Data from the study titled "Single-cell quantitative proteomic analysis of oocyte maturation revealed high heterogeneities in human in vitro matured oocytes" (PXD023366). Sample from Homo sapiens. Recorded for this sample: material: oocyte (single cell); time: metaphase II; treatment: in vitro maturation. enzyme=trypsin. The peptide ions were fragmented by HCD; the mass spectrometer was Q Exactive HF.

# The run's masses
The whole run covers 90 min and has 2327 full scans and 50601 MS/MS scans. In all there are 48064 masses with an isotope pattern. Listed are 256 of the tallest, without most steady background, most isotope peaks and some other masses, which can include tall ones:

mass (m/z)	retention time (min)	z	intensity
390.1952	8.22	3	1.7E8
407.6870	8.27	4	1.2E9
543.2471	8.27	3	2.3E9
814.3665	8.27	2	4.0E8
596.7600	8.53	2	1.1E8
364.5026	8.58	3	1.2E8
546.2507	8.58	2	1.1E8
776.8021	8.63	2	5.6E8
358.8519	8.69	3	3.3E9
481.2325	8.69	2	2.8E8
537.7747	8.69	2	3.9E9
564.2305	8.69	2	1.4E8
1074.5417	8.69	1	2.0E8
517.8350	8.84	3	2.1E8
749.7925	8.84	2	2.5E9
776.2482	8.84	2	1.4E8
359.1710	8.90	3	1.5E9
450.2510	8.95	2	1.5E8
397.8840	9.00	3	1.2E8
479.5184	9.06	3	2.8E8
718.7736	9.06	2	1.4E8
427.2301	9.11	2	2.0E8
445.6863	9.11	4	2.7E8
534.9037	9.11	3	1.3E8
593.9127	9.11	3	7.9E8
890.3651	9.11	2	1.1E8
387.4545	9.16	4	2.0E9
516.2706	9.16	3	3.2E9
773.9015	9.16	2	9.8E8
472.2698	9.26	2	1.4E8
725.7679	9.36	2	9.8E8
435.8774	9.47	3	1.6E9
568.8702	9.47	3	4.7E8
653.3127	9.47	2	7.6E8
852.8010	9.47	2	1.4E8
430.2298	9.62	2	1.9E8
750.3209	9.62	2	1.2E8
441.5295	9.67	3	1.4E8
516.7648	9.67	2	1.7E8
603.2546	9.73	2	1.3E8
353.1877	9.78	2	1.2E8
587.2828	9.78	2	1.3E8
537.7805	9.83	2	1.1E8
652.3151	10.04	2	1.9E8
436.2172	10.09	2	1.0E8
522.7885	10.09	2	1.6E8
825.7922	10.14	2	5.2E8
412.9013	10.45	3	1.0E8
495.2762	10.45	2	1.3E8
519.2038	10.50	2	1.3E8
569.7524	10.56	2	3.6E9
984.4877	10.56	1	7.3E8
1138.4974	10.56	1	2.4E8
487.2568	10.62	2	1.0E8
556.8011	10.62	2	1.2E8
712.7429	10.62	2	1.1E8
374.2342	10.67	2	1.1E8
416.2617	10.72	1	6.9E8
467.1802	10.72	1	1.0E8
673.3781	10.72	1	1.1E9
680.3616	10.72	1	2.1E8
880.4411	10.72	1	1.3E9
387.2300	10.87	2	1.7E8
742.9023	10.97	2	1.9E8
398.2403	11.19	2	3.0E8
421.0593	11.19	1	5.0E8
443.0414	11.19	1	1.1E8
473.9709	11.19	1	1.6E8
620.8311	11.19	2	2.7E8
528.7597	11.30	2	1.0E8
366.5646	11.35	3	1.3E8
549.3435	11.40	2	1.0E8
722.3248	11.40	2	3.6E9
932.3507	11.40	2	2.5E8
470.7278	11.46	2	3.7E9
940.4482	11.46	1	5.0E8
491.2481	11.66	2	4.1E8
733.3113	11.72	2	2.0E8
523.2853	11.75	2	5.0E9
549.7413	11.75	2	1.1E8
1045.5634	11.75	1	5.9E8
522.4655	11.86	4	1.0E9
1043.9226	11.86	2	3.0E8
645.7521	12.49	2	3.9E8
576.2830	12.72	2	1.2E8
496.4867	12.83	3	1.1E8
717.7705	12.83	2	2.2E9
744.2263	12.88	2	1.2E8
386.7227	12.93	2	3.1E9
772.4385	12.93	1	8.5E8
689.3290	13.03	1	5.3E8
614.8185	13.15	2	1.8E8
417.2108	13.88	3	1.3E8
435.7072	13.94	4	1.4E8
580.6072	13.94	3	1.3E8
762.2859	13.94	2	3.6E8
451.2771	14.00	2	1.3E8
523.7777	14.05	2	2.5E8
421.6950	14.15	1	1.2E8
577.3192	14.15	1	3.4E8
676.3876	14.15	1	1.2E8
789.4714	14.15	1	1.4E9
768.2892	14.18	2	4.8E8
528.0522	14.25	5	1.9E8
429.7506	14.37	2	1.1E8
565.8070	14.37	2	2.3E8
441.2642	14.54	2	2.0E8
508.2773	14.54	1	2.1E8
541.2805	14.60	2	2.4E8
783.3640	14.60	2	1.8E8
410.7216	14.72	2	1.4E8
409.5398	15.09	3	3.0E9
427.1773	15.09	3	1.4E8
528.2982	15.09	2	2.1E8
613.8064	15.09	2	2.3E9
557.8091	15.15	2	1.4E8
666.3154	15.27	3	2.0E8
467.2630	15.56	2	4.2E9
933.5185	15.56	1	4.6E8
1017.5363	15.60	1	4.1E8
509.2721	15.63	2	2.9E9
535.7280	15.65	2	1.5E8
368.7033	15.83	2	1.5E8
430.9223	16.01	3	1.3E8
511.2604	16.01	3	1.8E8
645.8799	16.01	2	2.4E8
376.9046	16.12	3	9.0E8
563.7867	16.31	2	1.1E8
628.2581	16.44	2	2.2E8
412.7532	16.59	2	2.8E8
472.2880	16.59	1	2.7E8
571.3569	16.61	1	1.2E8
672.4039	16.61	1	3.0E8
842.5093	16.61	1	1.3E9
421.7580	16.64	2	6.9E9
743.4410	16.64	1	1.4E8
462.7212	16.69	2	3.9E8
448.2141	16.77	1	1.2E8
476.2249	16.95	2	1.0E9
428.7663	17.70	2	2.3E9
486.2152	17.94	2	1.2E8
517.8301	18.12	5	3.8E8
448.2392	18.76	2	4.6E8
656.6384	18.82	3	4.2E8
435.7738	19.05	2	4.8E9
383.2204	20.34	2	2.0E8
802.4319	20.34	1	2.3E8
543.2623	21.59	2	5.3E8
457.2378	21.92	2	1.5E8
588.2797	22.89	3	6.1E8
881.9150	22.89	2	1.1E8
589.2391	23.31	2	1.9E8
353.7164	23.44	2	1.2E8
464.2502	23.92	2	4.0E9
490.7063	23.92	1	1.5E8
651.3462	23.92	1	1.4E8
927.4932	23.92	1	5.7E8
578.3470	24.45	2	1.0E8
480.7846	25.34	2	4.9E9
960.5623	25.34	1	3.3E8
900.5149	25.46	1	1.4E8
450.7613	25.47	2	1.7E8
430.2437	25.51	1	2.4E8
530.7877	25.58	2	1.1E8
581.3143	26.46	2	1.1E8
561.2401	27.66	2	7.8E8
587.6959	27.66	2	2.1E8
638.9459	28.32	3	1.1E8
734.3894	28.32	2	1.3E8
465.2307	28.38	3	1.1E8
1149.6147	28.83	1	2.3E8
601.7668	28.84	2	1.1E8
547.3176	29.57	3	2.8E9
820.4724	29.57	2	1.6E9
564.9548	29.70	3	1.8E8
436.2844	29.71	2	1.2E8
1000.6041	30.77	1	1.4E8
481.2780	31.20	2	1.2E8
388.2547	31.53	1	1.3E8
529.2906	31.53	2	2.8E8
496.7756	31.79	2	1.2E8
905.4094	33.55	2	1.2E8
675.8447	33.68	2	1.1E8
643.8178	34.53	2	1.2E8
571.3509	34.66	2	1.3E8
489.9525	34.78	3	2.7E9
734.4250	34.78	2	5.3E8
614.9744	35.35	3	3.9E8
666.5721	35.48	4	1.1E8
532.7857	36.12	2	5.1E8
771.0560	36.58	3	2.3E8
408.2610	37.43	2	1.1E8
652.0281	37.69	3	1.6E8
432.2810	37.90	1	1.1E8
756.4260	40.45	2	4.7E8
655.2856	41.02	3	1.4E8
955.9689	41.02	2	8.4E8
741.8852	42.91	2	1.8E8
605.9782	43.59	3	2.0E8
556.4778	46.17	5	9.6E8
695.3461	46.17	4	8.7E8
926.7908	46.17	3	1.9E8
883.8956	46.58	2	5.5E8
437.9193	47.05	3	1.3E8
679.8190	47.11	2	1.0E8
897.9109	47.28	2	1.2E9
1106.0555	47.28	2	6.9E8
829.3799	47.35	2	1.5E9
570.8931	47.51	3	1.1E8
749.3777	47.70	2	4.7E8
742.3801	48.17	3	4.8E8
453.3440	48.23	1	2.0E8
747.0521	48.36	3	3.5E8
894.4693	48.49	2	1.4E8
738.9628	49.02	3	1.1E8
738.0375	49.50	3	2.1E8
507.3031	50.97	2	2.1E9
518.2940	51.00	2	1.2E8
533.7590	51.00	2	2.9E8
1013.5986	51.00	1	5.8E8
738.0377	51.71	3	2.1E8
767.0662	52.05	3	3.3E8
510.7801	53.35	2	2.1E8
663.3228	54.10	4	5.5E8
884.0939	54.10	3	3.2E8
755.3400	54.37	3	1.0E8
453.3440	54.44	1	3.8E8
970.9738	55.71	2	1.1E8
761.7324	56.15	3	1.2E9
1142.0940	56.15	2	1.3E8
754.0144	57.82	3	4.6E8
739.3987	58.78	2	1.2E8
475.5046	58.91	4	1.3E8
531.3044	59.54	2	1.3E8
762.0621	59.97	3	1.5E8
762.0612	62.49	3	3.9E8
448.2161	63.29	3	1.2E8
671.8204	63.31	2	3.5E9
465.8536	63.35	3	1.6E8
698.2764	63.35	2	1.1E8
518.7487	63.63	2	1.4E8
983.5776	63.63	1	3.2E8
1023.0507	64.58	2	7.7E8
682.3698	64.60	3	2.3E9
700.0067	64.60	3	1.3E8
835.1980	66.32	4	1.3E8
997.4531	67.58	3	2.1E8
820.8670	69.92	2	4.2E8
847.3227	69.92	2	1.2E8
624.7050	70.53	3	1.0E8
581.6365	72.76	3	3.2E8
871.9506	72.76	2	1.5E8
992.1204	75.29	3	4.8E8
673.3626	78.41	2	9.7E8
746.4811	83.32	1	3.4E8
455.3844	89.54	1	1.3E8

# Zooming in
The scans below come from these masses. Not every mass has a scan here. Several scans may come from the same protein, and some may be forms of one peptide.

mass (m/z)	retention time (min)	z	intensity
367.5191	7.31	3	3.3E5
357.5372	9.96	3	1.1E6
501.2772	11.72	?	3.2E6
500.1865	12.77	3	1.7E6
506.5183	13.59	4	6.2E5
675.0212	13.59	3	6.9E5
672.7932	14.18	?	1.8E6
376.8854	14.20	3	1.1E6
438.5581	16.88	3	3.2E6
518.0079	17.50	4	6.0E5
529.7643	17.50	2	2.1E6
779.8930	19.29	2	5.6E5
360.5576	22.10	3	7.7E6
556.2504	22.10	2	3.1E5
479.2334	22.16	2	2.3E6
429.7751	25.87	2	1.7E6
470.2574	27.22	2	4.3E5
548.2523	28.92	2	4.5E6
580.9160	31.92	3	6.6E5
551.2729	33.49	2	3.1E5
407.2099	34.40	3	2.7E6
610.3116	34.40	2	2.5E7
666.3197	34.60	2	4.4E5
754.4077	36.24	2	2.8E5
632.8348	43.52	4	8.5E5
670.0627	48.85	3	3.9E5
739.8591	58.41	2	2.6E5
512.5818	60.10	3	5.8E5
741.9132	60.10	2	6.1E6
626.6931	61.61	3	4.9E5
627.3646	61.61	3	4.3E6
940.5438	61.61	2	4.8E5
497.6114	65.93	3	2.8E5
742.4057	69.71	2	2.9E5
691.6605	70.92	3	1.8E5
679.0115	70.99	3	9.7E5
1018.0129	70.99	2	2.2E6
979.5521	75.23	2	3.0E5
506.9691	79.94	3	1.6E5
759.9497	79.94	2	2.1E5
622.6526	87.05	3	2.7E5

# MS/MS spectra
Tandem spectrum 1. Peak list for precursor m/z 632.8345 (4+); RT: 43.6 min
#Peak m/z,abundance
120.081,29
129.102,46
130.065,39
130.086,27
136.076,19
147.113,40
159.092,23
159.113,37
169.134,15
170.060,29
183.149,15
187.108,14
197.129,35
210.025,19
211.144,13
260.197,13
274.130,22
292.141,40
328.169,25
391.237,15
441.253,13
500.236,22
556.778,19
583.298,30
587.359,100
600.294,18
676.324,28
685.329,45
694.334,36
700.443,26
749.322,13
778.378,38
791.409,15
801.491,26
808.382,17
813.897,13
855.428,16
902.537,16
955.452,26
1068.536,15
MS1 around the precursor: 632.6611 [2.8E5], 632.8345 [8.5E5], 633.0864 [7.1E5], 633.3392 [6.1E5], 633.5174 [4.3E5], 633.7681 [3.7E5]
Interpreted peaks: 147.11 (y1), 260.20 (y2), 391.24 (y3), 587.36 (y5), 700.44 (y6), 801.49 (y7), 902.54 (y8), 292.14 (b3), 749.32 (b8), 500.24 (b10++), 556.78 (b11++), 600.29 (b12++), 694.33 (b14++), 778.38 (b16++), 813.90 (b17++), 129.10 (y1-H2O), 130.09 (y1-NH3), 685.33 (b14-H2O++), 169.13 (int(PV-CO)), 183.15 (int(LP-CO)), 197.13 (int(PV)), 211.14 (int(LP)), 328.17 (int(PVM)), 441.25 (int(LPVM))
Rank 1: GPHPGTSDLHISSTPAATTLPVMIK
Conf.: 99%
Source protein: Proline and serine-rich protein 1 (PROSER1, Q86XN7)

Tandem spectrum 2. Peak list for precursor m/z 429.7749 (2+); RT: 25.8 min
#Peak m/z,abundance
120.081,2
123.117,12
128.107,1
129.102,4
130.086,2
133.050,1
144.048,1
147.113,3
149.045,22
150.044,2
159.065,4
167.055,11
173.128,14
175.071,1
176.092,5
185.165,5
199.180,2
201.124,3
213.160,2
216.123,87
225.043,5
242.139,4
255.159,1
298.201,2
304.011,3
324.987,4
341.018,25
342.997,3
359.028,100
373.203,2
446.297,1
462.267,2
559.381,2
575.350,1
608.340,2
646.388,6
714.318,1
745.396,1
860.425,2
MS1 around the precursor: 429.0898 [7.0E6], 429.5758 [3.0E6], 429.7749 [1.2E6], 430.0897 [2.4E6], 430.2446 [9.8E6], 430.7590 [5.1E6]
Interpreted peaks: 462.27 (y4), 575.35 (y5), 646.39 (y6), 213.16 (b2), 185.17 (a2)
Rank 1: LVALLSSR
Conf.: 90%
Source protein: Bcl-2-like protein 10 (BCL2L10, Q9HD36)

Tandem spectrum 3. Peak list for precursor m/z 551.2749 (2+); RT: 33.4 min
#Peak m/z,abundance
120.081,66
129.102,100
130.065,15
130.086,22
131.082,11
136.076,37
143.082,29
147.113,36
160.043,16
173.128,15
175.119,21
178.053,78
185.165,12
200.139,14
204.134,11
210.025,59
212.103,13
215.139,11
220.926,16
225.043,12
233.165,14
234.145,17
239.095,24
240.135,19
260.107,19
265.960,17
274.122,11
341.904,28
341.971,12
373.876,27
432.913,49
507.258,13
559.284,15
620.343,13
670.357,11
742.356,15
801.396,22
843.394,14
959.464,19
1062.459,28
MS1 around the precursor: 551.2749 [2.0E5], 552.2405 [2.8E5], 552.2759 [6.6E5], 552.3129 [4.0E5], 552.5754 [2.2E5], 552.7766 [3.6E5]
Interpreted peaks: 147.11 (y1), 670.36 (y5), 801.40 (y6), 959.46 (y8), 143.08 (b2), 129.10 (y1-H2O), 130.09 (y1-NH3), 212.10 (b3-H2O), 120.08 (F immonium)
Rank 1: AASAMQFFTK
Conf.: 90%
Source protein: GTP cyclohydrolase 1 (GCH1, P30793)

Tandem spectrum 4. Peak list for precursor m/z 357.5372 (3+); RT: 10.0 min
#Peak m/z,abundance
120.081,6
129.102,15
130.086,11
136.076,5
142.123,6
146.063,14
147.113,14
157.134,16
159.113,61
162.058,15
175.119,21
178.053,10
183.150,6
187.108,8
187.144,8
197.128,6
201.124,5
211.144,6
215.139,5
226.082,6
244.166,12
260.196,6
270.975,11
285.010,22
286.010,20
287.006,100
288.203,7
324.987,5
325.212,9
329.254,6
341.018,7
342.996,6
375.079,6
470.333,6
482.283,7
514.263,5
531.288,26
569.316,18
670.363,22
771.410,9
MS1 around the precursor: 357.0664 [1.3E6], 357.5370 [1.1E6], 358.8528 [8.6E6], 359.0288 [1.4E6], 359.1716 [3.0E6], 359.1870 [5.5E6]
Interpreted peaks: 175.12 (y1), 288.20 (y2), 482.28 (y4), 569.32 (y5), 670.36 (y6), 771.41 (y7), 187.11 (b2), 159.11 (a2)
Rank 1: SVLTTSGHLR
Conf.: 99%
Source protein: NACHT, LRR and PYD domains-containing protein 4 (NLRP4, Q96MN2)

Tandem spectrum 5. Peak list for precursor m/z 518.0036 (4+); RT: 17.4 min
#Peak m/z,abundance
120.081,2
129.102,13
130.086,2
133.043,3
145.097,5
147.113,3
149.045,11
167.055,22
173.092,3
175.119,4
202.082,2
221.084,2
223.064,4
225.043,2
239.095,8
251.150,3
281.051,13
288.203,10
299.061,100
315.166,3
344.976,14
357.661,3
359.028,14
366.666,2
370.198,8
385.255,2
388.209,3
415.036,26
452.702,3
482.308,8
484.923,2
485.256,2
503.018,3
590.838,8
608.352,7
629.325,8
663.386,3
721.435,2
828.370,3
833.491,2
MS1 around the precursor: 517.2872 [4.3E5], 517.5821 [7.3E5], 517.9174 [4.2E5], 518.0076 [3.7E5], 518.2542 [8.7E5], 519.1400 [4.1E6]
Interpreted peaks: 175.12 (y1), 288.20 (y2), 629.33 (y5), 315.17 (y5++), 828.37 (y14++), 173.09 (b2), 145.10 (a2), 133.04 (C(cam) immonium)
Rank 1: TAIKPETSDHC(cam)SLPEDLR
Conf.: 85%
Next best: something unlisted [15%]
Source protein: Lysine-specific histone demethylase 2 (KDM1B, Q8NB78)

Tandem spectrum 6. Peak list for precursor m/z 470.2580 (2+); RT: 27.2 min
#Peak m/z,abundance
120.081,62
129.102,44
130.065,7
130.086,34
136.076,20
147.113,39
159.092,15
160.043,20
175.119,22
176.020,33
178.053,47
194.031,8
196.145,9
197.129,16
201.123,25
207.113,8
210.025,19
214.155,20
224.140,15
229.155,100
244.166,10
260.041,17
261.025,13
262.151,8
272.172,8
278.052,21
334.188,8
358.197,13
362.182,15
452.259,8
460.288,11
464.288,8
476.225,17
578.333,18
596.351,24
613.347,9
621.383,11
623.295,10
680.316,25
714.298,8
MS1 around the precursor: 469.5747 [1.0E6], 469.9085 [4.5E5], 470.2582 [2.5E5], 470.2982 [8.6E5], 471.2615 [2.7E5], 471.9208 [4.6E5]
Interpreted peaks: 147.11 (y1), 464.29 (y4), 578.33 (y5), 358.20 (y6++), 362.18 (b3), 476.23 (b4), 623.30 (b5), 680.32 (b6), 129.10 (y1-H2O), 130.09 (y1-NH3), 207.11 (b2-H2O), 197.13 (a2), 334.19 (a3), 120.08 (F immonium)
Rank 1: (pyro)-QLHNFGIK
Conf.: 99%
Source protein: Lysine-specific histone demethylase 2 (KDM1B, Q8NB78)

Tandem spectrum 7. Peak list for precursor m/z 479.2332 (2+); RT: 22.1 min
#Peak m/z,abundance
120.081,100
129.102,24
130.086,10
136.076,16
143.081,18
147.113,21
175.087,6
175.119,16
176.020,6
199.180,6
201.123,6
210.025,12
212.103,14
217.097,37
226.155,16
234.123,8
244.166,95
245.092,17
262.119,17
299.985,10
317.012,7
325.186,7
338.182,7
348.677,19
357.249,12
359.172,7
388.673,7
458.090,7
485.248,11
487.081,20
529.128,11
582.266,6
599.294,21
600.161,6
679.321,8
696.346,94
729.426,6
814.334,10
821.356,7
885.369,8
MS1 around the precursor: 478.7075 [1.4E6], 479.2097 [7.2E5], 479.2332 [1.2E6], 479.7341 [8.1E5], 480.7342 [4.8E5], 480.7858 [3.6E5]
Interpreted peaks: 175.12 (y1), 338.18 (y2), 485.25 (y3), 599.29 (y4), 696.35 (y5), 348.68 (y5++), 262.12 (b2), 359.17 (b3), 582.27 (y4-NH3), 679.32 (y5-NH3), 245.09 (b2-NH3), 234.12 (a2), 212.10 (int(NP)), 120.08 (F immonium), 136.08 (Y immonium)
Rank 1: FNPNFYR
Conf.: 99%
Source protein: Ubiquitin-conjugating enzyme E2 Z (UBE2Z, Q9H832)

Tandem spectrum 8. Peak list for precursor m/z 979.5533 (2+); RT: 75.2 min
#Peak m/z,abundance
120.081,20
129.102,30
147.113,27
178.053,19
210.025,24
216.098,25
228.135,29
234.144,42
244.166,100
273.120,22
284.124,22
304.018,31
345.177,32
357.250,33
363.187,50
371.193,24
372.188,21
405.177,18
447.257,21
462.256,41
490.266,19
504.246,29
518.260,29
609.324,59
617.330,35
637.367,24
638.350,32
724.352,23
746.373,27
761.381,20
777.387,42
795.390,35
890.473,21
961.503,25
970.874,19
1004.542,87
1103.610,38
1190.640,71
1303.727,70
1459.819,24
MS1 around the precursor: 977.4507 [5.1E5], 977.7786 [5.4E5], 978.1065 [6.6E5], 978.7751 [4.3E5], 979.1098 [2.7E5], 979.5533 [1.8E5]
Interpreted peaks: 147.11 (y1), 244.17 (y2), 357.25 (y3), 1004.54 (y9), 1103.61 (y10), 1190.64 (y11), 1303.73 (y12), 1459.82 (y14), 129.10 (y1-H2O), 637.37 (b7-H2O), 638.35 (b7-NH3), 228.14 (int(VGA)), 273.12 (int(NTG)), 372.19 (int(NTGV))
Rank 1: GLINTGVLSVGADQYLLPK
Conf.: 90%
Source protein: Lysine-specific histone demethylase 2 (KDM1B, Q8NB78)

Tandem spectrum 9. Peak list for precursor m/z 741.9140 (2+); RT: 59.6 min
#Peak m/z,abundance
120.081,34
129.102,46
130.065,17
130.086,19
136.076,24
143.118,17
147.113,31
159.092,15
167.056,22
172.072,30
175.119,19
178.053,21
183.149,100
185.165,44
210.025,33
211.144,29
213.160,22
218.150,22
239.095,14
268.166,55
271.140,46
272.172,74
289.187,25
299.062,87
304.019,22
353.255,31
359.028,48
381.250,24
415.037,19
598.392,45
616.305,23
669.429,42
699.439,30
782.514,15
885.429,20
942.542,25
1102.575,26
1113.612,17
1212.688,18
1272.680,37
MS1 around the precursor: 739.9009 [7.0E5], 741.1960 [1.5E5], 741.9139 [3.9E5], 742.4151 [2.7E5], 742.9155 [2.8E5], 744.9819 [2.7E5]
Interpreted peaks: 147.11 (y1), 699.44 (y7), 1113.61 (y11), 1212.69 (y12), 172.07 (b2), 271.14 (b3), 129.10 (y1-H2O), 130.09 (y1-NH3)
Rank 1: NGVVDADIPALLGTK
Conf.: 90%
Source protein: NACHT, LRR and PYD domains-containing protein 4 (NLRP4, Q96MN2)
Further peaks fit a co-eluting peptide: PIGLC(cam)C(cam)IAPVLAAK, charge 2, m/z 741.91; its peaks: 211.14 (b2), 218.15 (y2), 268.17 (b3), 289.19 (y3), 381.25 (b4), 598.39 (y6), 669.43 (y7), 782.51 (y8), 885.43 (b8), 942.54 (y9), 1102.58 (y10), 1272.68 (y12)

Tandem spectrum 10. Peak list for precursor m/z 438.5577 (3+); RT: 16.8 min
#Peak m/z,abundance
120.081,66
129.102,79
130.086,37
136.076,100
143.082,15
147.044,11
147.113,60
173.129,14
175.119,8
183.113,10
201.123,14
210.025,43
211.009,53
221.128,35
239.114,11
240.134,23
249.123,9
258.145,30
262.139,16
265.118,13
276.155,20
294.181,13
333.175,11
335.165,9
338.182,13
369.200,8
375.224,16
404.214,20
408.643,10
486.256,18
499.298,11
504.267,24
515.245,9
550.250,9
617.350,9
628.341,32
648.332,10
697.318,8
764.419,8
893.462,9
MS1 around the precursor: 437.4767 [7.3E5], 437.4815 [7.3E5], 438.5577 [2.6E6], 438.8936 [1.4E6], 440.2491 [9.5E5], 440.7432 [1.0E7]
Interpreted peaks: 147.11 (y1), 276.16 (y2), 375.22 (y3), 504.27 (y4), 617.35 (y5), 764.42 (y6), 893.46 (y7), 550.25 (b4), 697.32 (b5), 129.10 (y1-H2O), 130.09 (y1-NH3), 258.15 (y2-H2O), 486.26 (y4-H2O), 265.12 (a2), 120.08 (F immonium), 136.08 (Y immonium)
Rank 1: YEKEFLEVEK
Conf.: 99%
Source protein: Wee1-like protein kinase 2 (WEE2, P0C1S8)

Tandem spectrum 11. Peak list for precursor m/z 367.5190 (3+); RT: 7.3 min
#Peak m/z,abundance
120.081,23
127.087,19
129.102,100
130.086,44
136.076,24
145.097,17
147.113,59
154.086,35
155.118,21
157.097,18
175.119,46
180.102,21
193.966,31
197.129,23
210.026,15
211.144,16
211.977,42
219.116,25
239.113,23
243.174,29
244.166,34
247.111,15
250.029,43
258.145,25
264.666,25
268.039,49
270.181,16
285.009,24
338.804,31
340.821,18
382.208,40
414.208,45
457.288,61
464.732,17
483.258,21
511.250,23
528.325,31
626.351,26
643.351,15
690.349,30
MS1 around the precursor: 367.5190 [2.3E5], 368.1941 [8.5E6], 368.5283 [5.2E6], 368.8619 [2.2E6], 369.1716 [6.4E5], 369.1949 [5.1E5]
Interpreted peaks: 147.11 (y1), 244.17 (y2), 690.35 (y6), 414.21 (y7++), 464.73 (y8++), 129.10 (y1-H2O), 130.09 (y1-NH3), 626.35 (y6-CH4SO), 382.21 (y7-CH4SO++), 145.10 (a2)
Rank 1: ATTHEIM(ox)GPK
Conf.: 99%
Source protein: Phosphatidylinositol-binding clathrin assembly protein (PICALM, Q13492)

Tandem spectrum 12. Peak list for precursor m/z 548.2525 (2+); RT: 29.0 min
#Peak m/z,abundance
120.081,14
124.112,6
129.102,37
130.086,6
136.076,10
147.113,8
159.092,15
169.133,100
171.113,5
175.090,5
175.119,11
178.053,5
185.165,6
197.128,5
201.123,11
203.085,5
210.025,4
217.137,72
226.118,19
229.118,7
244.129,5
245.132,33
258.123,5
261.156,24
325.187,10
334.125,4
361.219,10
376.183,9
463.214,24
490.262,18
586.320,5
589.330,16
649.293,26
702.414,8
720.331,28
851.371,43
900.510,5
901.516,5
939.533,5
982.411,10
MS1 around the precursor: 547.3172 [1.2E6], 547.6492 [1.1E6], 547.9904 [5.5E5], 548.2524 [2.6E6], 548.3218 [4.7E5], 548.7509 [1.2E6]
Interpreted peaks: 147.11 (y1), 261.16 (y2), 376.18 (y3), 463.21 (y4), 649.29 (y5), 851.37 (y7), 982.41 (y8), 245.13 (b2), 129.10 (y1-H2O), 130.09 (y1-NH3), 244.13 (y2-NH3), 217.14 (a2), 175.09 (int(MA-CO)), 203.09 (int(MA)), 258.12 (int(AW)), 334.13 (int(MMA)), 159.09 (W immonium)
Rank 1: LMMAWSDNK
Conf.: 99%
Source protein: NACHT, LRR and PYD domains-containing protein 4 (NLRP4, Q96MN2)
Further peaks fit a co-eluting peptide: KVPQVSTPTLVEVSR, charge 3, m/z 547.32; its peaks: 175.12 (y1), 361.22 (y3), 490.26 (y4), 589.33 (y5), 702.41 (y6), 900.51 (y8)

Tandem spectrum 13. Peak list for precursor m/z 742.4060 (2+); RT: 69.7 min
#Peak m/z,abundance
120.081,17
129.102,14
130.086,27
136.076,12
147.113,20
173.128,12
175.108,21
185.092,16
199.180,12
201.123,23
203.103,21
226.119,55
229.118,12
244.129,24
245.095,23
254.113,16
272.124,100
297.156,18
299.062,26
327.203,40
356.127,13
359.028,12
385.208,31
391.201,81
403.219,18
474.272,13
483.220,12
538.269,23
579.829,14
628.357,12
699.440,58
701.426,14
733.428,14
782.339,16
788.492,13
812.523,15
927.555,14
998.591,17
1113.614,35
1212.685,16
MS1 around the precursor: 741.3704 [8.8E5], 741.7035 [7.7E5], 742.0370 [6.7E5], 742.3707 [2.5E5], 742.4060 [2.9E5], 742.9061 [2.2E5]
Against scan 9, the neutral mass is about 0.98 Da heavier. The peaks in common include scan 9's y1, y7, y11 and y12. Shifted by that mass: that scan's b3 to 272.12.
Interpreted peaks: 147.11 (y1), 699.44 (y7), 812.52 (y8), 927.56 (y9), 998.59 (y10), 1113.61 (y11), 1212.69 (y12), 272.12 (b3), 129.10 (y1-H2O), 130.09 (y1-NH3), 254.11 (b3-H2O), 244.13 (a3), 385.21 (int(VVDA))
Rank 1: N(deam)GVVDADIPALLGTK
Conf.: 95%
Source protein: NACHT, LRR and PYD domains-containing protein 4 (NLRP4, Q96MN2)

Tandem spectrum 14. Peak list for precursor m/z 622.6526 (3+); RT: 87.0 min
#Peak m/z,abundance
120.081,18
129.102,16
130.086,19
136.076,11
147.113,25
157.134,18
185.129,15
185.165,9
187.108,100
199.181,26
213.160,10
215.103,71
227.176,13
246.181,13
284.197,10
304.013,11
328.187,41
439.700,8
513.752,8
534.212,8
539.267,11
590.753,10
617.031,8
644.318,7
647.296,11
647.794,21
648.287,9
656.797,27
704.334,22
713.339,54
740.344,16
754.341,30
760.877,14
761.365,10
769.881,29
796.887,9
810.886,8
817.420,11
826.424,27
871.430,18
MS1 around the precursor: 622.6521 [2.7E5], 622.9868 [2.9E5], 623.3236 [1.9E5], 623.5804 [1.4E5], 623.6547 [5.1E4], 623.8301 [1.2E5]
Interpreted peaks: 147.11 (y1), 246.18 (y2), 656.80 (y13++), 713.34 (y14++), 769.88 (y15++), 826.42 (y16++), 215.10 (b2), 328.19 (b3), 129.10 (y1-H2O), 130.09 (y1-NH3), 647.79 (y13-H2O++), 648.29 (y13-NH3++), 704.33 (y14-H2O++), 760.88 (y15-H2O++), 761.37 (y15-NH3++), 817.42 (y16-H2O++), 187.11 (a2), 185.17 (int(VL-CO)), 199.18 (int(LI-CO)), 213.16 (int(VL)), 227.18 (int(LI)), 284.20 (int(ILG))
Rank 1: DVLILGGGDGGILC(cam)EIVK with a calcium ion in place of two protons (+37.947 Da); the site is not settled
Conf.: 40%
Next best: something unlisted [60%]
Source protein: Spermine synthase (SMS, P52788), if the peptide is right

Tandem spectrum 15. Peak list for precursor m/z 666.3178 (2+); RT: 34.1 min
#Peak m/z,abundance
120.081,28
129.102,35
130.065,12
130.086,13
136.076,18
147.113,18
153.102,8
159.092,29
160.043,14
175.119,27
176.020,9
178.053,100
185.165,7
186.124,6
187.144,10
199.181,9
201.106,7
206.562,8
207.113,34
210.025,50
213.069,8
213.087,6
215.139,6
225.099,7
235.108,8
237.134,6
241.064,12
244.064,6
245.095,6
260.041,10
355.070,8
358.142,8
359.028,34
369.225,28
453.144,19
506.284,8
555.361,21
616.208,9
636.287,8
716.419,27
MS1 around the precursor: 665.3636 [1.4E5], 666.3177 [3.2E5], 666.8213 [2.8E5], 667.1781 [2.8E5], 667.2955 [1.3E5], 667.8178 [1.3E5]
Interpreted peaks: 175.12 (y1), 369.23 (y3), 506.28 (y4), 716.42 (y6), 241.06 (b2), 453.14 (b4), 616.21 (b5), 213.07 (a2), 136.08 (Y immonium)
Rank 1: C(pyrocam)PPDYPIHPPR
Conf.: 75%
Next best: something unlisted [25%]
Source protein: Ubiquitin-conjugating enzyme E2 Z (UBE2Z, Q9H832), if the peptide is right

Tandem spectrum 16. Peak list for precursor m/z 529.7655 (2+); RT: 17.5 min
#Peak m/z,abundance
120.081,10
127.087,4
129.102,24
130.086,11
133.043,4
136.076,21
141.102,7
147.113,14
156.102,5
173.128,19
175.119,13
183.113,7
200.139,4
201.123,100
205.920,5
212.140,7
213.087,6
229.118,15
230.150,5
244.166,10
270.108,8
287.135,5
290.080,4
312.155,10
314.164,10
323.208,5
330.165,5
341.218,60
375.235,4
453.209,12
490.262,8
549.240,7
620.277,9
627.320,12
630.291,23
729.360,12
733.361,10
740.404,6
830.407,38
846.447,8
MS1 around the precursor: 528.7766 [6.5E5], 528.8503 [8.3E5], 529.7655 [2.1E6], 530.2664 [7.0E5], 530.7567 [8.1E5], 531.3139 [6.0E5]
Interpreted peaks: 147.11 (y1), 244.17 (y2), 341.22 (y3), 630.29 (y5), 729.36 (y6), 830.41 (y7), 229.12 (b2), 330.17 (b3), 129.10 (y1-H2O), 130.09 (y1-NH3), 323.21 (y3-H2O), 312.16 (b3-H2O), 201.12 (a2), 290.08 (int(C(cam)E)), 133.04 (C(cam) immonium)
Rank 1: DITVC(cam)EPPK
Conf.: 85%
Next best: DLTVC(cam)EPPK [10%]
The sequence fits with Ile and with Leu.
Source protein: Protein LSM14 homolog B (LSM14B, Q9BX40) (or a close relative)

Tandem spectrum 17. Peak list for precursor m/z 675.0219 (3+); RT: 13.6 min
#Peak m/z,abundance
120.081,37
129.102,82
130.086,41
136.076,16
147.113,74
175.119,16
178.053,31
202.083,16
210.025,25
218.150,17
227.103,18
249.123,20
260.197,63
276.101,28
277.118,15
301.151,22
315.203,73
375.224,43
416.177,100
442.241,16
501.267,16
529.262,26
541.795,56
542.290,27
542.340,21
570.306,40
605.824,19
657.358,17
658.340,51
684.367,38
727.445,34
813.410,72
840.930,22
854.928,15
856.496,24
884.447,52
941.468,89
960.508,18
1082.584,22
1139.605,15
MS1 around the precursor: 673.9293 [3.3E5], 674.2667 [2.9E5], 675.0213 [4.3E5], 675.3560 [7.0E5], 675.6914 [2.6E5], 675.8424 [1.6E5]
Interpreted peaks: 147.11 (y1), 218.15 (y2), 315.20 (y3), 727.45 (y8), 856.50 (y9), 1082.58 (y11), 541.80 (y11++), 1139.61 (y12), 570.31 (y12++), 605.82 (y13++), 442.24 (b4), 684.37 (b6), 813.41 (b7), 884.45 (b8), 941.47 (b9), 854.93 (b17++), 129.10 (y1-H2O), 130.09 (y1-NH3), 227.10 (int(PE))
Rank 1: IRGDLEEAGPEEGKGGLPAK
Conf.: 99%
Source protein: Wee1-like protein kinase 2 (WEE2, P0C1S8)

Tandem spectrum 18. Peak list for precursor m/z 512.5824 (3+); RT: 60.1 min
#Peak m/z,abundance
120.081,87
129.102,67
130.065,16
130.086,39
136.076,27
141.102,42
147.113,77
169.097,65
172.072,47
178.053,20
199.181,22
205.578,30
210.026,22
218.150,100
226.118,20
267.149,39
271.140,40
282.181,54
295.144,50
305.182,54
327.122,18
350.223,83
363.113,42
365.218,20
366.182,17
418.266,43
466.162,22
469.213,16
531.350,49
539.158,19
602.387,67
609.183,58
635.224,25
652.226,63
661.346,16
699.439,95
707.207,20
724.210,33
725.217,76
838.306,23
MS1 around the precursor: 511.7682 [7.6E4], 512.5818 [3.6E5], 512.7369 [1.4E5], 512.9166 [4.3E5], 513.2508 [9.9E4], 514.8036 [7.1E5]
Compared with scan 9, the neutral mass is about 52.91 Da heavier. The peaks in common include scan 9's b2, b3, y1 and y7.
Interpreted peaks: 147.11 (y1), 305.18 (y3), 418.27 (y4), 531.35 (y5), 602.39 (y6), 699.44 (y7), 350.22 (y7++), 172.07 (b2), 271.14 (b3), 609.18 (b6), 724.21 (b7), 129.10 (y1-H2O), 130.09 (y1-NH3), 282.18 (int(IPA))
Rank 1: NGVVDADIPALLGTK with an iron(III) ion in place of three protons (+52.911 Da) (unlocalised)
Conf.: 90%
Source protein: NACHT, LRR and PYD domains-containing protein 4 (NLRP4, Q96MN2)

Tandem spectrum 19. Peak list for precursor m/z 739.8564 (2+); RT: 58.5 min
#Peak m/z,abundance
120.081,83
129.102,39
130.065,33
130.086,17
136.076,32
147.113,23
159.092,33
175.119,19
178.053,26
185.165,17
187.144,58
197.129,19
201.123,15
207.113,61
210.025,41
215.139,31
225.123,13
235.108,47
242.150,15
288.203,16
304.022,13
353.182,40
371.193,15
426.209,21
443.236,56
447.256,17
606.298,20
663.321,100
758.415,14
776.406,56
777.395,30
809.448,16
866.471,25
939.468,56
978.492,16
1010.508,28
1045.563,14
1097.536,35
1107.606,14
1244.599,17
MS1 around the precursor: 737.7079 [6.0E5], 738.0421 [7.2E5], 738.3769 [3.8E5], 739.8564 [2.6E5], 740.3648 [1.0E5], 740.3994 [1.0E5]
Interpreted peaks: 175.12 (y1), 443.24 (y4), 606.30 (y5), 663.32 (y6), 776.41 (y7), 939.47 (y8), 1010.51 (y9), 1097.54 (y10), 1244.60 (y11), 235.11 (b2), 426.21 (y4-NH3), 207.11 (a2), 120.08 (F immonium), 136.08 (Y immonium)
Rank 1: SFFSAYLGYPGNR
Conf.: 99%
Source protein: Bcl-2-like protein 10 (BCL2L10, Q9HD36)

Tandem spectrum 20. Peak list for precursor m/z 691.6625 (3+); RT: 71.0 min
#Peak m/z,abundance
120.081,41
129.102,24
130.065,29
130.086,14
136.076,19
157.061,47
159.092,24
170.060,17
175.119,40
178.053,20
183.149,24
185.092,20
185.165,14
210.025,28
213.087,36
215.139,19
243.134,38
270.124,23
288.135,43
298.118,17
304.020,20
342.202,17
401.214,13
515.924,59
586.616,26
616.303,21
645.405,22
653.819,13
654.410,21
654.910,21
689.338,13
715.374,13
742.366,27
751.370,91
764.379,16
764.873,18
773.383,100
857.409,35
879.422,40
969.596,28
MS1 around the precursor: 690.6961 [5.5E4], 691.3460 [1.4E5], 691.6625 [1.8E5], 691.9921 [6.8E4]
Interpreted peaks: 175.12 (y1), 401.21 (y3), 616.30 (y5), 715.37 (y6), 653.82 (y11++), 689.34 (y12++), 773.38 (y14++), 879.42 (y16++), 586.62 (y16+++), 764.38 (y14-H2O++), 764.87 (y14-NH3++), 298.12 (b2-H2O), 288.14 (a2), 159.09 (W immonium)
Rank 1: EWPDPAAPITEIVSQPER + a potassium ion in place of a proton (+37.956 Da) (site open)
Conf.: 40%
Next best: something unlisted [60%]
Source protein: NACHT, LRR and PYD domains-containing protein 4 (NLRP4, Q96MN2), if the peptide is right

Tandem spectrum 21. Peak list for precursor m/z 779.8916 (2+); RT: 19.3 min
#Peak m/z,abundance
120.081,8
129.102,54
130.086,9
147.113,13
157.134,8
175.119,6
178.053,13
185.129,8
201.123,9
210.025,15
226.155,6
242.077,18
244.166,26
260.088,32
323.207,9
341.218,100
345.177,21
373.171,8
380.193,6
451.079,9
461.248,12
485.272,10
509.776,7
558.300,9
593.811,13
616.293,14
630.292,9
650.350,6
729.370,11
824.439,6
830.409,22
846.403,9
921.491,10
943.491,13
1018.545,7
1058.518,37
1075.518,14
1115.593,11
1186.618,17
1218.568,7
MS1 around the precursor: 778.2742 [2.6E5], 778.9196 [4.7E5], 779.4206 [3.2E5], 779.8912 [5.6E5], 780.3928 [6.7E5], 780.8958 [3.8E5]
Relative to scan 16, the neutral mass is about 500.25 Da heavier. The peaks in common include that scan's y1, y2, y3 and y5.
Interpreted peaks: 147.11 (y1), 244.17 (y2), 341.22 (y3), 630.29 (y5), 943.49 (y8), 1058.52 (y9), 1186.62 (y10), 593.81 (y10++), 650.35 (y11++), 260.09 (b3), 373.17 (b4), 616.29 (b6), 1218.57 (b11), 129.10 (y1-H2O), 130.09 (y1-NH3), 226.16 (y2-H2O), 323.21 (y3-H2O), 242.08 (b3-H2O), 345.18 (a4), 201.12 (int(TV))
Rank 1: GSDIKDITVC(cam)EPPK
Conf.: 85%
Next best: GSDIKDLTVC(cam)EPPK [10%]
The sequence fits with Ile and with Leu.
Source protein: Protein LSM14 homolog B (LSM14B, Q9BX40) (or a close relative)

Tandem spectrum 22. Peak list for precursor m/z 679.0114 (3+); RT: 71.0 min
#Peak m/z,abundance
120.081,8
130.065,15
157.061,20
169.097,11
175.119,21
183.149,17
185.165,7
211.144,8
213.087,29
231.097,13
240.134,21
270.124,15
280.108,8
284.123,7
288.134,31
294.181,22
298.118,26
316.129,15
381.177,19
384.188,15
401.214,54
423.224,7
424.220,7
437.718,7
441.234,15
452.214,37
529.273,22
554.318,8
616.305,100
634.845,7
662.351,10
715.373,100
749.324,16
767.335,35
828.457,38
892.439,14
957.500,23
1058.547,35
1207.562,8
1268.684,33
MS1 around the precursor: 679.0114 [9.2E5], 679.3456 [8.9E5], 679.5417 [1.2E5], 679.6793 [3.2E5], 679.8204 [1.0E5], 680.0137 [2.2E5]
Interpreted peaks: 175.12 (y1), 401.21 (y3), 529.27 (y4), 616.31 (y5), 715.37 (y6), 828.46 (y7), 957.50 (y8), 1058.55 (y9), 1268.68 (y11), 634.85 (y11++), 316.13 (b2), 767.34 (b7), 1207.56 (b11), 384.19 (y3-NH3), 298.12 (b2-H2O), 749.32 (b7-H2O), 288.13 (a2), 169.10 (int(PA)), 183.15 (int(PI-CO)), 211.14 (int(PI)), 213.09 (int(PD)), 231.10 (int(TE)), 240.13 (int(PAA)), 284.12 (int(DPA)), 381.18 (int(PDPA)), 441.23 (int(PITE)), 452.21 (int(PDPAA)), 554.32 (int(PITEI))
Rank 1: EWPDPAAPITEIVSQPER
Conf.: 99%
Source protein: NACHT, LRR and PYD domains-containing protein 4 (NLRP4, Q96MN2)

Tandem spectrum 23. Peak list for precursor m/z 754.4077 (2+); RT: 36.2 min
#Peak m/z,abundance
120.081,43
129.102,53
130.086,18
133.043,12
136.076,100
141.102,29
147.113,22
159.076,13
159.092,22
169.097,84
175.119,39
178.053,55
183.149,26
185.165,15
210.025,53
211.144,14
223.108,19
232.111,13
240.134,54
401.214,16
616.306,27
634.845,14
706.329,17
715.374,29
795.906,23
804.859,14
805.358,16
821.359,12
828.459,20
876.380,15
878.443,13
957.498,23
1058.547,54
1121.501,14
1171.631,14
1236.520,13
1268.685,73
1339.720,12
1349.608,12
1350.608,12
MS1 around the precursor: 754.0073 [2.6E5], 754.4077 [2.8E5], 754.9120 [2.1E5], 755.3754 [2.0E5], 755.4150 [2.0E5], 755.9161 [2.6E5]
Relative to scan 22, the neutral mass is about 527.21 Da lighter. The peaks in common include scan 22's y3, y5, y6, y7, y8, y9, y11 and y11++.
Interpreted peaks: 175.12 (y1), 401.21 (y3), 616.31 (y5), 715.37 (y6), 828.46 (y7), 957.50 (y8), 1058.55 (y9), 1171.63 (y10), 1268.69 (y11), 634.85 (y11++), 1339.72 (y12), 169.10 (b2), 240.13 (b3), 141.10 (a2), 183.15 (int(PI-CO)), 211.14 (int(PI))
Rank 1: PAAPITEIVSQPER
Conf.: 99%
Source protein: NACHT, LRR and PYD domains-containing protein 4 (NLRP4, Q96MN2)

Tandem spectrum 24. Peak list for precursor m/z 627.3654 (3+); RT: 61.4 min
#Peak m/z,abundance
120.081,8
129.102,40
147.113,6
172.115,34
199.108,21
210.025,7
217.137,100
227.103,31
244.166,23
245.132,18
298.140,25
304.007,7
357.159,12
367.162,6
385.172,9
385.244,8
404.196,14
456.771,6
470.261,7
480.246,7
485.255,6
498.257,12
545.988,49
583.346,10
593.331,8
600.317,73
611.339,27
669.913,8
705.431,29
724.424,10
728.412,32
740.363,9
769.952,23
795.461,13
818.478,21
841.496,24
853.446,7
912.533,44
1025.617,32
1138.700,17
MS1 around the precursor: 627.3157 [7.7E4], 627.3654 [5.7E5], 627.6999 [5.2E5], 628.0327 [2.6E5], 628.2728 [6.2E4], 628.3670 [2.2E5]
Interpreted peaks: 147.11 (y1), 244.17 (y2), 404.20 (y3), 600.32 (y5), 728.41 (y6), 841.50 (y7), 912.53 (y8), 456.77 (y8++), 1025.62 (y9), 1138.70 (y10), 669.91 (y12++), 705.43 (y13++), 769.95 (y14++), 818.48 (y15++), 545.99 (y15+++), 245.13 (b2), 129.10 (y1-H2O), 485.26 (y4-H2O), 217.14 (a2), 199.11 (int(PE-CO)), 227.10 (int(PE)), 298.14 (int(PEA)), 357.16 (int(PVC(cam))), 385.17 (int(PEAS)), 385.24 (int(ASLL)), 498.26 (int(PEASL)), 611.34 (int(PEASLL))
Rank 1: MLPEASLLIAIKPVC(cam)PK
Conf.: 99%
Source protein: NACHT, LRR and PYD domains-containing protein 4 (NLRP4, Q96MN2)

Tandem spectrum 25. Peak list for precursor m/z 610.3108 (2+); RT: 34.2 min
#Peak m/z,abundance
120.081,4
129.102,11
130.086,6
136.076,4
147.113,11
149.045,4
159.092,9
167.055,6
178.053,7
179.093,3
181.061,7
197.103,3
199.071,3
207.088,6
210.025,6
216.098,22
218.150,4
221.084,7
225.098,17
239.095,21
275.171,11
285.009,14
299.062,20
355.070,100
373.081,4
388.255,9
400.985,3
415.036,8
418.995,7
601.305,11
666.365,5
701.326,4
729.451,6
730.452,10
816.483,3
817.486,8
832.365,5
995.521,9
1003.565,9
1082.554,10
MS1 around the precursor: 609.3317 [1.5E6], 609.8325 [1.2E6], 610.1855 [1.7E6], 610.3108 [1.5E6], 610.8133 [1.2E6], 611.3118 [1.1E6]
Interpreted peaks: 147.11 (y1), 218.15 (y2), 275.17 (y3), 388.26 (y4), 666.37 (y6), 995.52 (y9), 1082.55 (y10), 225.10 (b2), 701.33 (b6), 832.37 (b7), 129.10 (y1-H2O), 130.09 (y1-NH3), 207.09 (b2-H2O), 197.10 (a2), 601.31 (parent-H2O++), 120.08 (F immonium)
Rank 1: HSTLDFMLGAK
Conf.: 99%
Source protein: Spermine synthase (SMS, P52788)

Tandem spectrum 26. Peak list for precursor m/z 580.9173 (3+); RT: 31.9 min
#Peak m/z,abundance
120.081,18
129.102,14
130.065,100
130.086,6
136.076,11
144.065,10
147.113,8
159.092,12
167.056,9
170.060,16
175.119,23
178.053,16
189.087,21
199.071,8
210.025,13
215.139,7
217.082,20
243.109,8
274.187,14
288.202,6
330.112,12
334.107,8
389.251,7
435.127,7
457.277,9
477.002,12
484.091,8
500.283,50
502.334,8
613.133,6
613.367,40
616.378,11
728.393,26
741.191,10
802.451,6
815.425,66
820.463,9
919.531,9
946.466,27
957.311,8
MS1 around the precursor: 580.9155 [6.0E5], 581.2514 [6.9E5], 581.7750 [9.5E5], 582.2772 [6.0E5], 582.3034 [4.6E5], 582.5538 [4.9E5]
Interpreted peaks: 175.12 (y1), 288.20 (y2), 389.25 (y3), 502.33 (y4), 616.38 (y5), 802.45 (y6), 136.08 (Y immonium), 159.09 (W immonium)
Rank 1: HYEEQQAWNITLR, carrying an iron(III) ion in place of three protons (+52.911 Da) at an undetermined site
Conf.: 40%
Next best: something unlisted [60%]
Source protein: NACHT, LRR and PYD domains-containing protein 4 (NLRP4, Q96MN2), if the peptide is right

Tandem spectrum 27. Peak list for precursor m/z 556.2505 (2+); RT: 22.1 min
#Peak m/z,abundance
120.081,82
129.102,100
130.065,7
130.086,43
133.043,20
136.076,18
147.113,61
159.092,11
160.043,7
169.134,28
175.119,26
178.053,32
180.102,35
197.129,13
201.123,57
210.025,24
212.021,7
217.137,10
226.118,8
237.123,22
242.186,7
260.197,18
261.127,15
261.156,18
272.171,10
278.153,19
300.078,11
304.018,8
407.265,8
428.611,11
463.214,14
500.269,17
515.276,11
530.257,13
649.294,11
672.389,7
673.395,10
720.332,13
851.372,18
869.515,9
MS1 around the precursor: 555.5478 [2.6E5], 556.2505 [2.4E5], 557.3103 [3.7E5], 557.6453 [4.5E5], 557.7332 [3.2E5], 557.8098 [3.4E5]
Compared with scan 12, the neutral mass is about 16.00 Da heavier. Shared peaks include scan 12's y1, y2, y4 and y7. Moved by the same mass: that scan's b2 to 261.13.
Interpreted peaks: 147.11 (y1), 261.16 (y2), 463.21 (y4), 720.33 (y6), 851.37 (y7), 261.13 (b2), 129.10 (y1-H2O), 130.09 (y1-NH3), 197.13 (b2-CH4SO), 159.09 (W immonium)
Rank 1: LM(ox)MAWSDNK
Conf.: 99%
Source protein: NACHT, LRR and PYD domains-containing protein 4 (NLRP4, Q96MN2)

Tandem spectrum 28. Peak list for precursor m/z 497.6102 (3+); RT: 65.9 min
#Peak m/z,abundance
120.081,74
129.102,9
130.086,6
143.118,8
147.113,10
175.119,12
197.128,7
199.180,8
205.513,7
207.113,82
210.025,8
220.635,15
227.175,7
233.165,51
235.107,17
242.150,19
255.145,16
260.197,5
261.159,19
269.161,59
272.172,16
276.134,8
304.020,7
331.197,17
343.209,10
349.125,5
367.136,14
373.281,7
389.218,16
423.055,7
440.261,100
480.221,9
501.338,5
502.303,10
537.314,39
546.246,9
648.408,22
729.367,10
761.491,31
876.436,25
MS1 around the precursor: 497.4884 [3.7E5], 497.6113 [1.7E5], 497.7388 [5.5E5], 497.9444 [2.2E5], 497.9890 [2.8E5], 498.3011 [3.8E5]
Interpreted peaks: 147.11 (y1), 331.20 (y3), 729.37 (y6), 876.44 (y7), 242.15 (b3), 502.30 (b5), 129.10 (y1-H2O), 130.09 (y1-NH3), 546.25 (int(FNFH)), 120.08 (F immonium)
Rank 1: AGLLFIFNFHPSK
Conf.: 99%
Source protein: 1,4-alpha-glucan-branching enzyme (GBE1, Q04446)

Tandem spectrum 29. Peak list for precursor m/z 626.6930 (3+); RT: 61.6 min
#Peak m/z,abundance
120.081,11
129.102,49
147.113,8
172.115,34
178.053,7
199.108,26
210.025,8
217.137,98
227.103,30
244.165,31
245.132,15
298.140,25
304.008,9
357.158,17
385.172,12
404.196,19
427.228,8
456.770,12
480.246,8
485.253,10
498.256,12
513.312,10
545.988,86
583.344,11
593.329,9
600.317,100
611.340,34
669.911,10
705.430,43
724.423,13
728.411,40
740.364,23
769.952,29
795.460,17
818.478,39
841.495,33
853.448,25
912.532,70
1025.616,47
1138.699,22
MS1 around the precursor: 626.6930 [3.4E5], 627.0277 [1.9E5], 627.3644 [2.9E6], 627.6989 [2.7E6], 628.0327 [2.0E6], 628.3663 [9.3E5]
Interpreted peaks: no ion series assigned
Rank 1: unknown

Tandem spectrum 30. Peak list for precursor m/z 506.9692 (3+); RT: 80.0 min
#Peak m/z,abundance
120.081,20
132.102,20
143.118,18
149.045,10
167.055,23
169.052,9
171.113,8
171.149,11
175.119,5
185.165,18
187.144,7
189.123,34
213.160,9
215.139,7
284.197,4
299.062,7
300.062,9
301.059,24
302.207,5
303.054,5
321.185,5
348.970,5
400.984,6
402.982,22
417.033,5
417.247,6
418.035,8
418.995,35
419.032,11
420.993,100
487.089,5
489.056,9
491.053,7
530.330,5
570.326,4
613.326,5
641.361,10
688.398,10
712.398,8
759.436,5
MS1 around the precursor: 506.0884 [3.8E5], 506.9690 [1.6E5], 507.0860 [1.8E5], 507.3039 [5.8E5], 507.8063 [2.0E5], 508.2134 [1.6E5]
Interpreted peaks: 175.12 (y1), 417.25 (y3), 530.33 (y4), 688.40 (y6), 759.44 (y7), 171.15 (a2), 120.08 (F immonium)
Rank 1: VVTLVTFAGTLLER
Conf.: 90%
Source protein: Bcl-2-like protein 10 (BCL2L10, Q9HD36)

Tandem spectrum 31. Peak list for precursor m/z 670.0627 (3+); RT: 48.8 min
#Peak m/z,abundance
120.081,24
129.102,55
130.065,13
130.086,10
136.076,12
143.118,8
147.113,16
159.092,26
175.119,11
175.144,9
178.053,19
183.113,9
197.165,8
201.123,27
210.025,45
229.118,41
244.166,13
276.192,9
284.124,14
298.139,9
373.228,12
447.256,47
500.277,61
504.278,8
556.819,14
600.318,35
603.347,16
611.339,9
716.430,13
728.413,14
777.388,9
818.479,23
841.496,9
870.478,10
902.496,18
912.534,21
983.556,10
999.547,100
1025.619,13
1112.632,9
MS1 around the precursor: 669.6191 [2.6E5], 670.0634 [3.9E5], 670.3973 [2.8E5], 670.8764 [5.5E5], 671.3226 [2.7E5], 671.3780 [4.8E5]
Against scan 24, this peptide measures about 128.09 Da heavier. The peaks in common include that scan's y1, y2, y5, y6, y7, y8, y9 and y15++. Moved by the same mass: that scan's b2 to 373.23 (b3 here).
Interpreted peaks: 147.11 (y1), 244.17 (y2), 600.32 (y5), 728.41 (y6), 841.50 (y7), 912.53 (y8), 1025.62 (y9), 818.48 (y15++), 373.23 (b3), 870.48 (b8), 983.56 (b9), 129.10 (y1-H2O), 130.09 (y1-NH3), 298.14 (int(PEA)), 611.34 (int(PEASLL))
Rank 1: KMLPEASLLIAIKPVC(cam)PK
Conf.: 99%
Source protein: NACHT, LRR and PYD domains-containing protein 4 (NLRP4, Q96MN2)
Further peaks fit a co-eluting peptide: EVLPGEIVEISR, charge 2, m/z 670.88; its peaks: 175.12 (y1), 229.12 (b2), 504.28 (y4), 603.35 (y5), 716.43 (y6), 902.50 (y8), 999.55 (y9), 1112.63 (y10)

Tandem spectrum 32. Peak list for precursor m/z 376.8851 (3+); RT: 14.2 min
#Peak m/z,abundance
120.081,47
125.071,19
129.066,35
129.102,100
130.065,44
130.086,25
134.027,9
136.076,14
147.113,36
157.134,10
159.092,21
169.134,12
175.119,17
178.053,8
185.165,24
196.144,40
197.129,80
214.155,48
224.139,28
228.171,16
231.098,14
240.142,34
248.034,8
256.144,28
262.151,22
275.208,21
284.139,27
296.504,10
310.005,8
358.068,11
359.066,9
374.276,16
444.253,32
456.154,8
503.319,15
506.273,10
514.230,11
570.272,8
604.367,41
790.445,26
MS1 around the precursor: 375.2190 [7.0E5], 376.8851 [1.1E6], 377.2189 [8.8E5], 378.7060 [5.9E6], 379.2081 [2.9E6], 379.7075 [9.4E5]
Interpreted peaks: 147.11 (y1), 275.21 (y2), 374.28 (y3), 503.32 (y4), 604.37 (y5), 790.45 (y6), 444.25 (y7++), 296.50 (y7+++), 129.10 (y1-H2O), 130.09 (y1-NH3), 224.14 (b2-H2O), 214.16 (a2), 514.23 (int(PWTE)), 159.09 (W immonium)
Rank 1: QIPWTEVKK
Conf.: 99%
Source protein: NACHT, LRR and PYD domains-containing protein 4 (NLRP4, Q96MN2)

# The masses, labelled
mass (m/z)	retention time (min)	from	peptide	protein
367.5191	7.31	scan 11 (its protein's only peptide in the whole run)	ATTHEIM(ox)GPK	PICALM (rests on one peptide)
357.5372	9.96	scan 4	SVLTTSGHLR	NLRP4
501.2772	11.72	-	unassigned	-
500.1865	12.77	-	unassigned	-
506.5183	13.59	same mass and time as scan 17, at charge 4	IRGDLEEAGPEEGKGGLPAK	WEE2
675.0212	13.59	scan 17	IRGDLEEAGPEEGKGGLPAK	WEE2
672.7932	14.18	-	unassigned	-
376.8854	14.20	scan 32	QIPWTEVKK	NLRP4
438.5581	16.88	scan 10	YEKEFLEVEK	WEE2
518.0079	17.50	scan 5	TAIKPETSDHC(cam)SLPEDLR	KDM1B
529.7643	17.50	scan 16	DITVC(cam)EPPK	LSM14B (or a close relative)
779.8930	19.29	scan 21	GSDIKDITVC(cam)EPPK	LSM14B (or a close relative)
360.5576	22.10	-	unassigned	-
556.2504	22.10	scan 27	LM(ox)MAWSDNK	NLRP4
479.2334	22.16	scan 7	FNPNFYR	UBE2Z
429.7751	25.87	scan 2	LVALLSSR	BCL2L10
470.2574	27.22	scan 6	(pyro)-QLHNFGIK	KDM1B
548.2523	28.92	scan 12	LMMAWSDNK	NLRP4
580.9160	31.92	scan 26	HYEEQQAWNITLR with an iron(III) ion in place of three protons (+52.911 Da); the site is not settled (only a guess)	NLRP4, if the peptide is right
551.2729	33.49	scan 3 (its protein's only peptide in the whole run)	AASAMQFFTK	GCH1 (rests on one peptide)
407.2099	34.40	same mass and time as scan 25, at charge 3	HSTLDFMLGAK	SMS
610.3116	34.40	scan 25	HSTLDFMLGAK	SMS
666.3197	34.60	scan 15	C(pyrocam)PPDYPIHPPR (uncertain)	UBE2Z, if the peptide is right
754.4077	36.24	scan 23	PAAPITEIVSQPER	NLRP4
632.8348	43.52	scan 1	GPHPGTSDLHISSTPAATTLPVMIK	PROSER1
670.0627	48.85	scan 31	KMLPEASLLIAIKPVC(cam)PK	NLRP4
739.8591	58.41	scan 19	SFFSAYLGYPGNR	BCL2L10
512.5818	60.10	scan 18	NGVVDADIPALLGTK with an iron(III) ion in place of three protons (+52.911 Da) (unlocalised)	NLRP4
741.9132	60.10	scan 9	NGVVDADIPALLGTK	NLRP4
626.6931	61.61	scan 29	unassigned	-
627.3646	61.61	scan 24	MLPEASLLIAIKPVC(cam)PK	NLRP4
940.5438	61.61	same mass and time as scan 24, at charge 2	MLPEASLLIAIKPVC(cam)PK	NLRP4
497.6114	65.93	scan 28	AGLLFIFNFHPSK	GBE1
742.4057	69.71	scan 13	N(deam)GVVDADIPALLGTK	NLRP4
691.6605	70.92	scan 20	EWPDPAAPITEIVSQPER and a potassium ion in place of a proton (+37.956 Da), position not fixed by the fragments (only a guess)	NLRP4, if the peptide is right
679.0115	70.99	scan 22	EWPDPAAPITEIVSQPER	NLRP4
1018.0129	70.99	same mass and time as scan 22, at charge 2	EWPDPAAPITEIVSQPER	NLRP4
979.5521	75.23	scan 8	GLINTGVLSVGADQYLLPK	KDM1B
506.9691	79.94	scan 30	VVTLVTFAGTLLER	BCL2L10
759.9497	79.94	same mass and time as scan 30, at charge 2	VVTLVTFAGTLLER	BCL2L10
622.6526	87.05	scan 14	DVLILGGGDGGILC(cam)EIVK + a calcium ion in place of two protons (+37.947 Da) (site open) (only a guess)	SMS, if the peptide is right

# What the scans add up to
- Scans 2, 19 and 30: 3 peptides of Bcl-2-like protein 10 (BCL2L10, Q9HD36). These scans cover residues 62-74, 97-110 and 141-148 of its 204 residues.
- Scans 4, 9, 12, 13, 18, 22, 23, 24, 27, 31 and 32: 8 peptides of NACHT, LRR and PYD domains-containing protein 4 (NLRP4, Q96MN2). These scans cover residues 41-49, 168-176, 208-225, 268-285, 422-436 and 632-641 of its 994 residues. Scans 20 and 26 may belong here too.
- Scans 5, 6 and 8: 3 peptides of Lysine-specific histone demethylase 2 (KDM1B, Q8NB78). These scans cover residues 175-192, 360-378 and 400-407 of its 822 residues.
- Scans 10 and 17: 2 peptides of Wee1-like protein kinase 2 (WEE2, P0C1S8). These scans cover residues 176-195 and 208-217 of its 567 residues.
- Scans 16 and 21: 2 peptides of Protein LSM14 homolog B (LSM14B, Q9BX40). These scans cover residues 71-84 of its 385 residues. Each could also come from a close relative.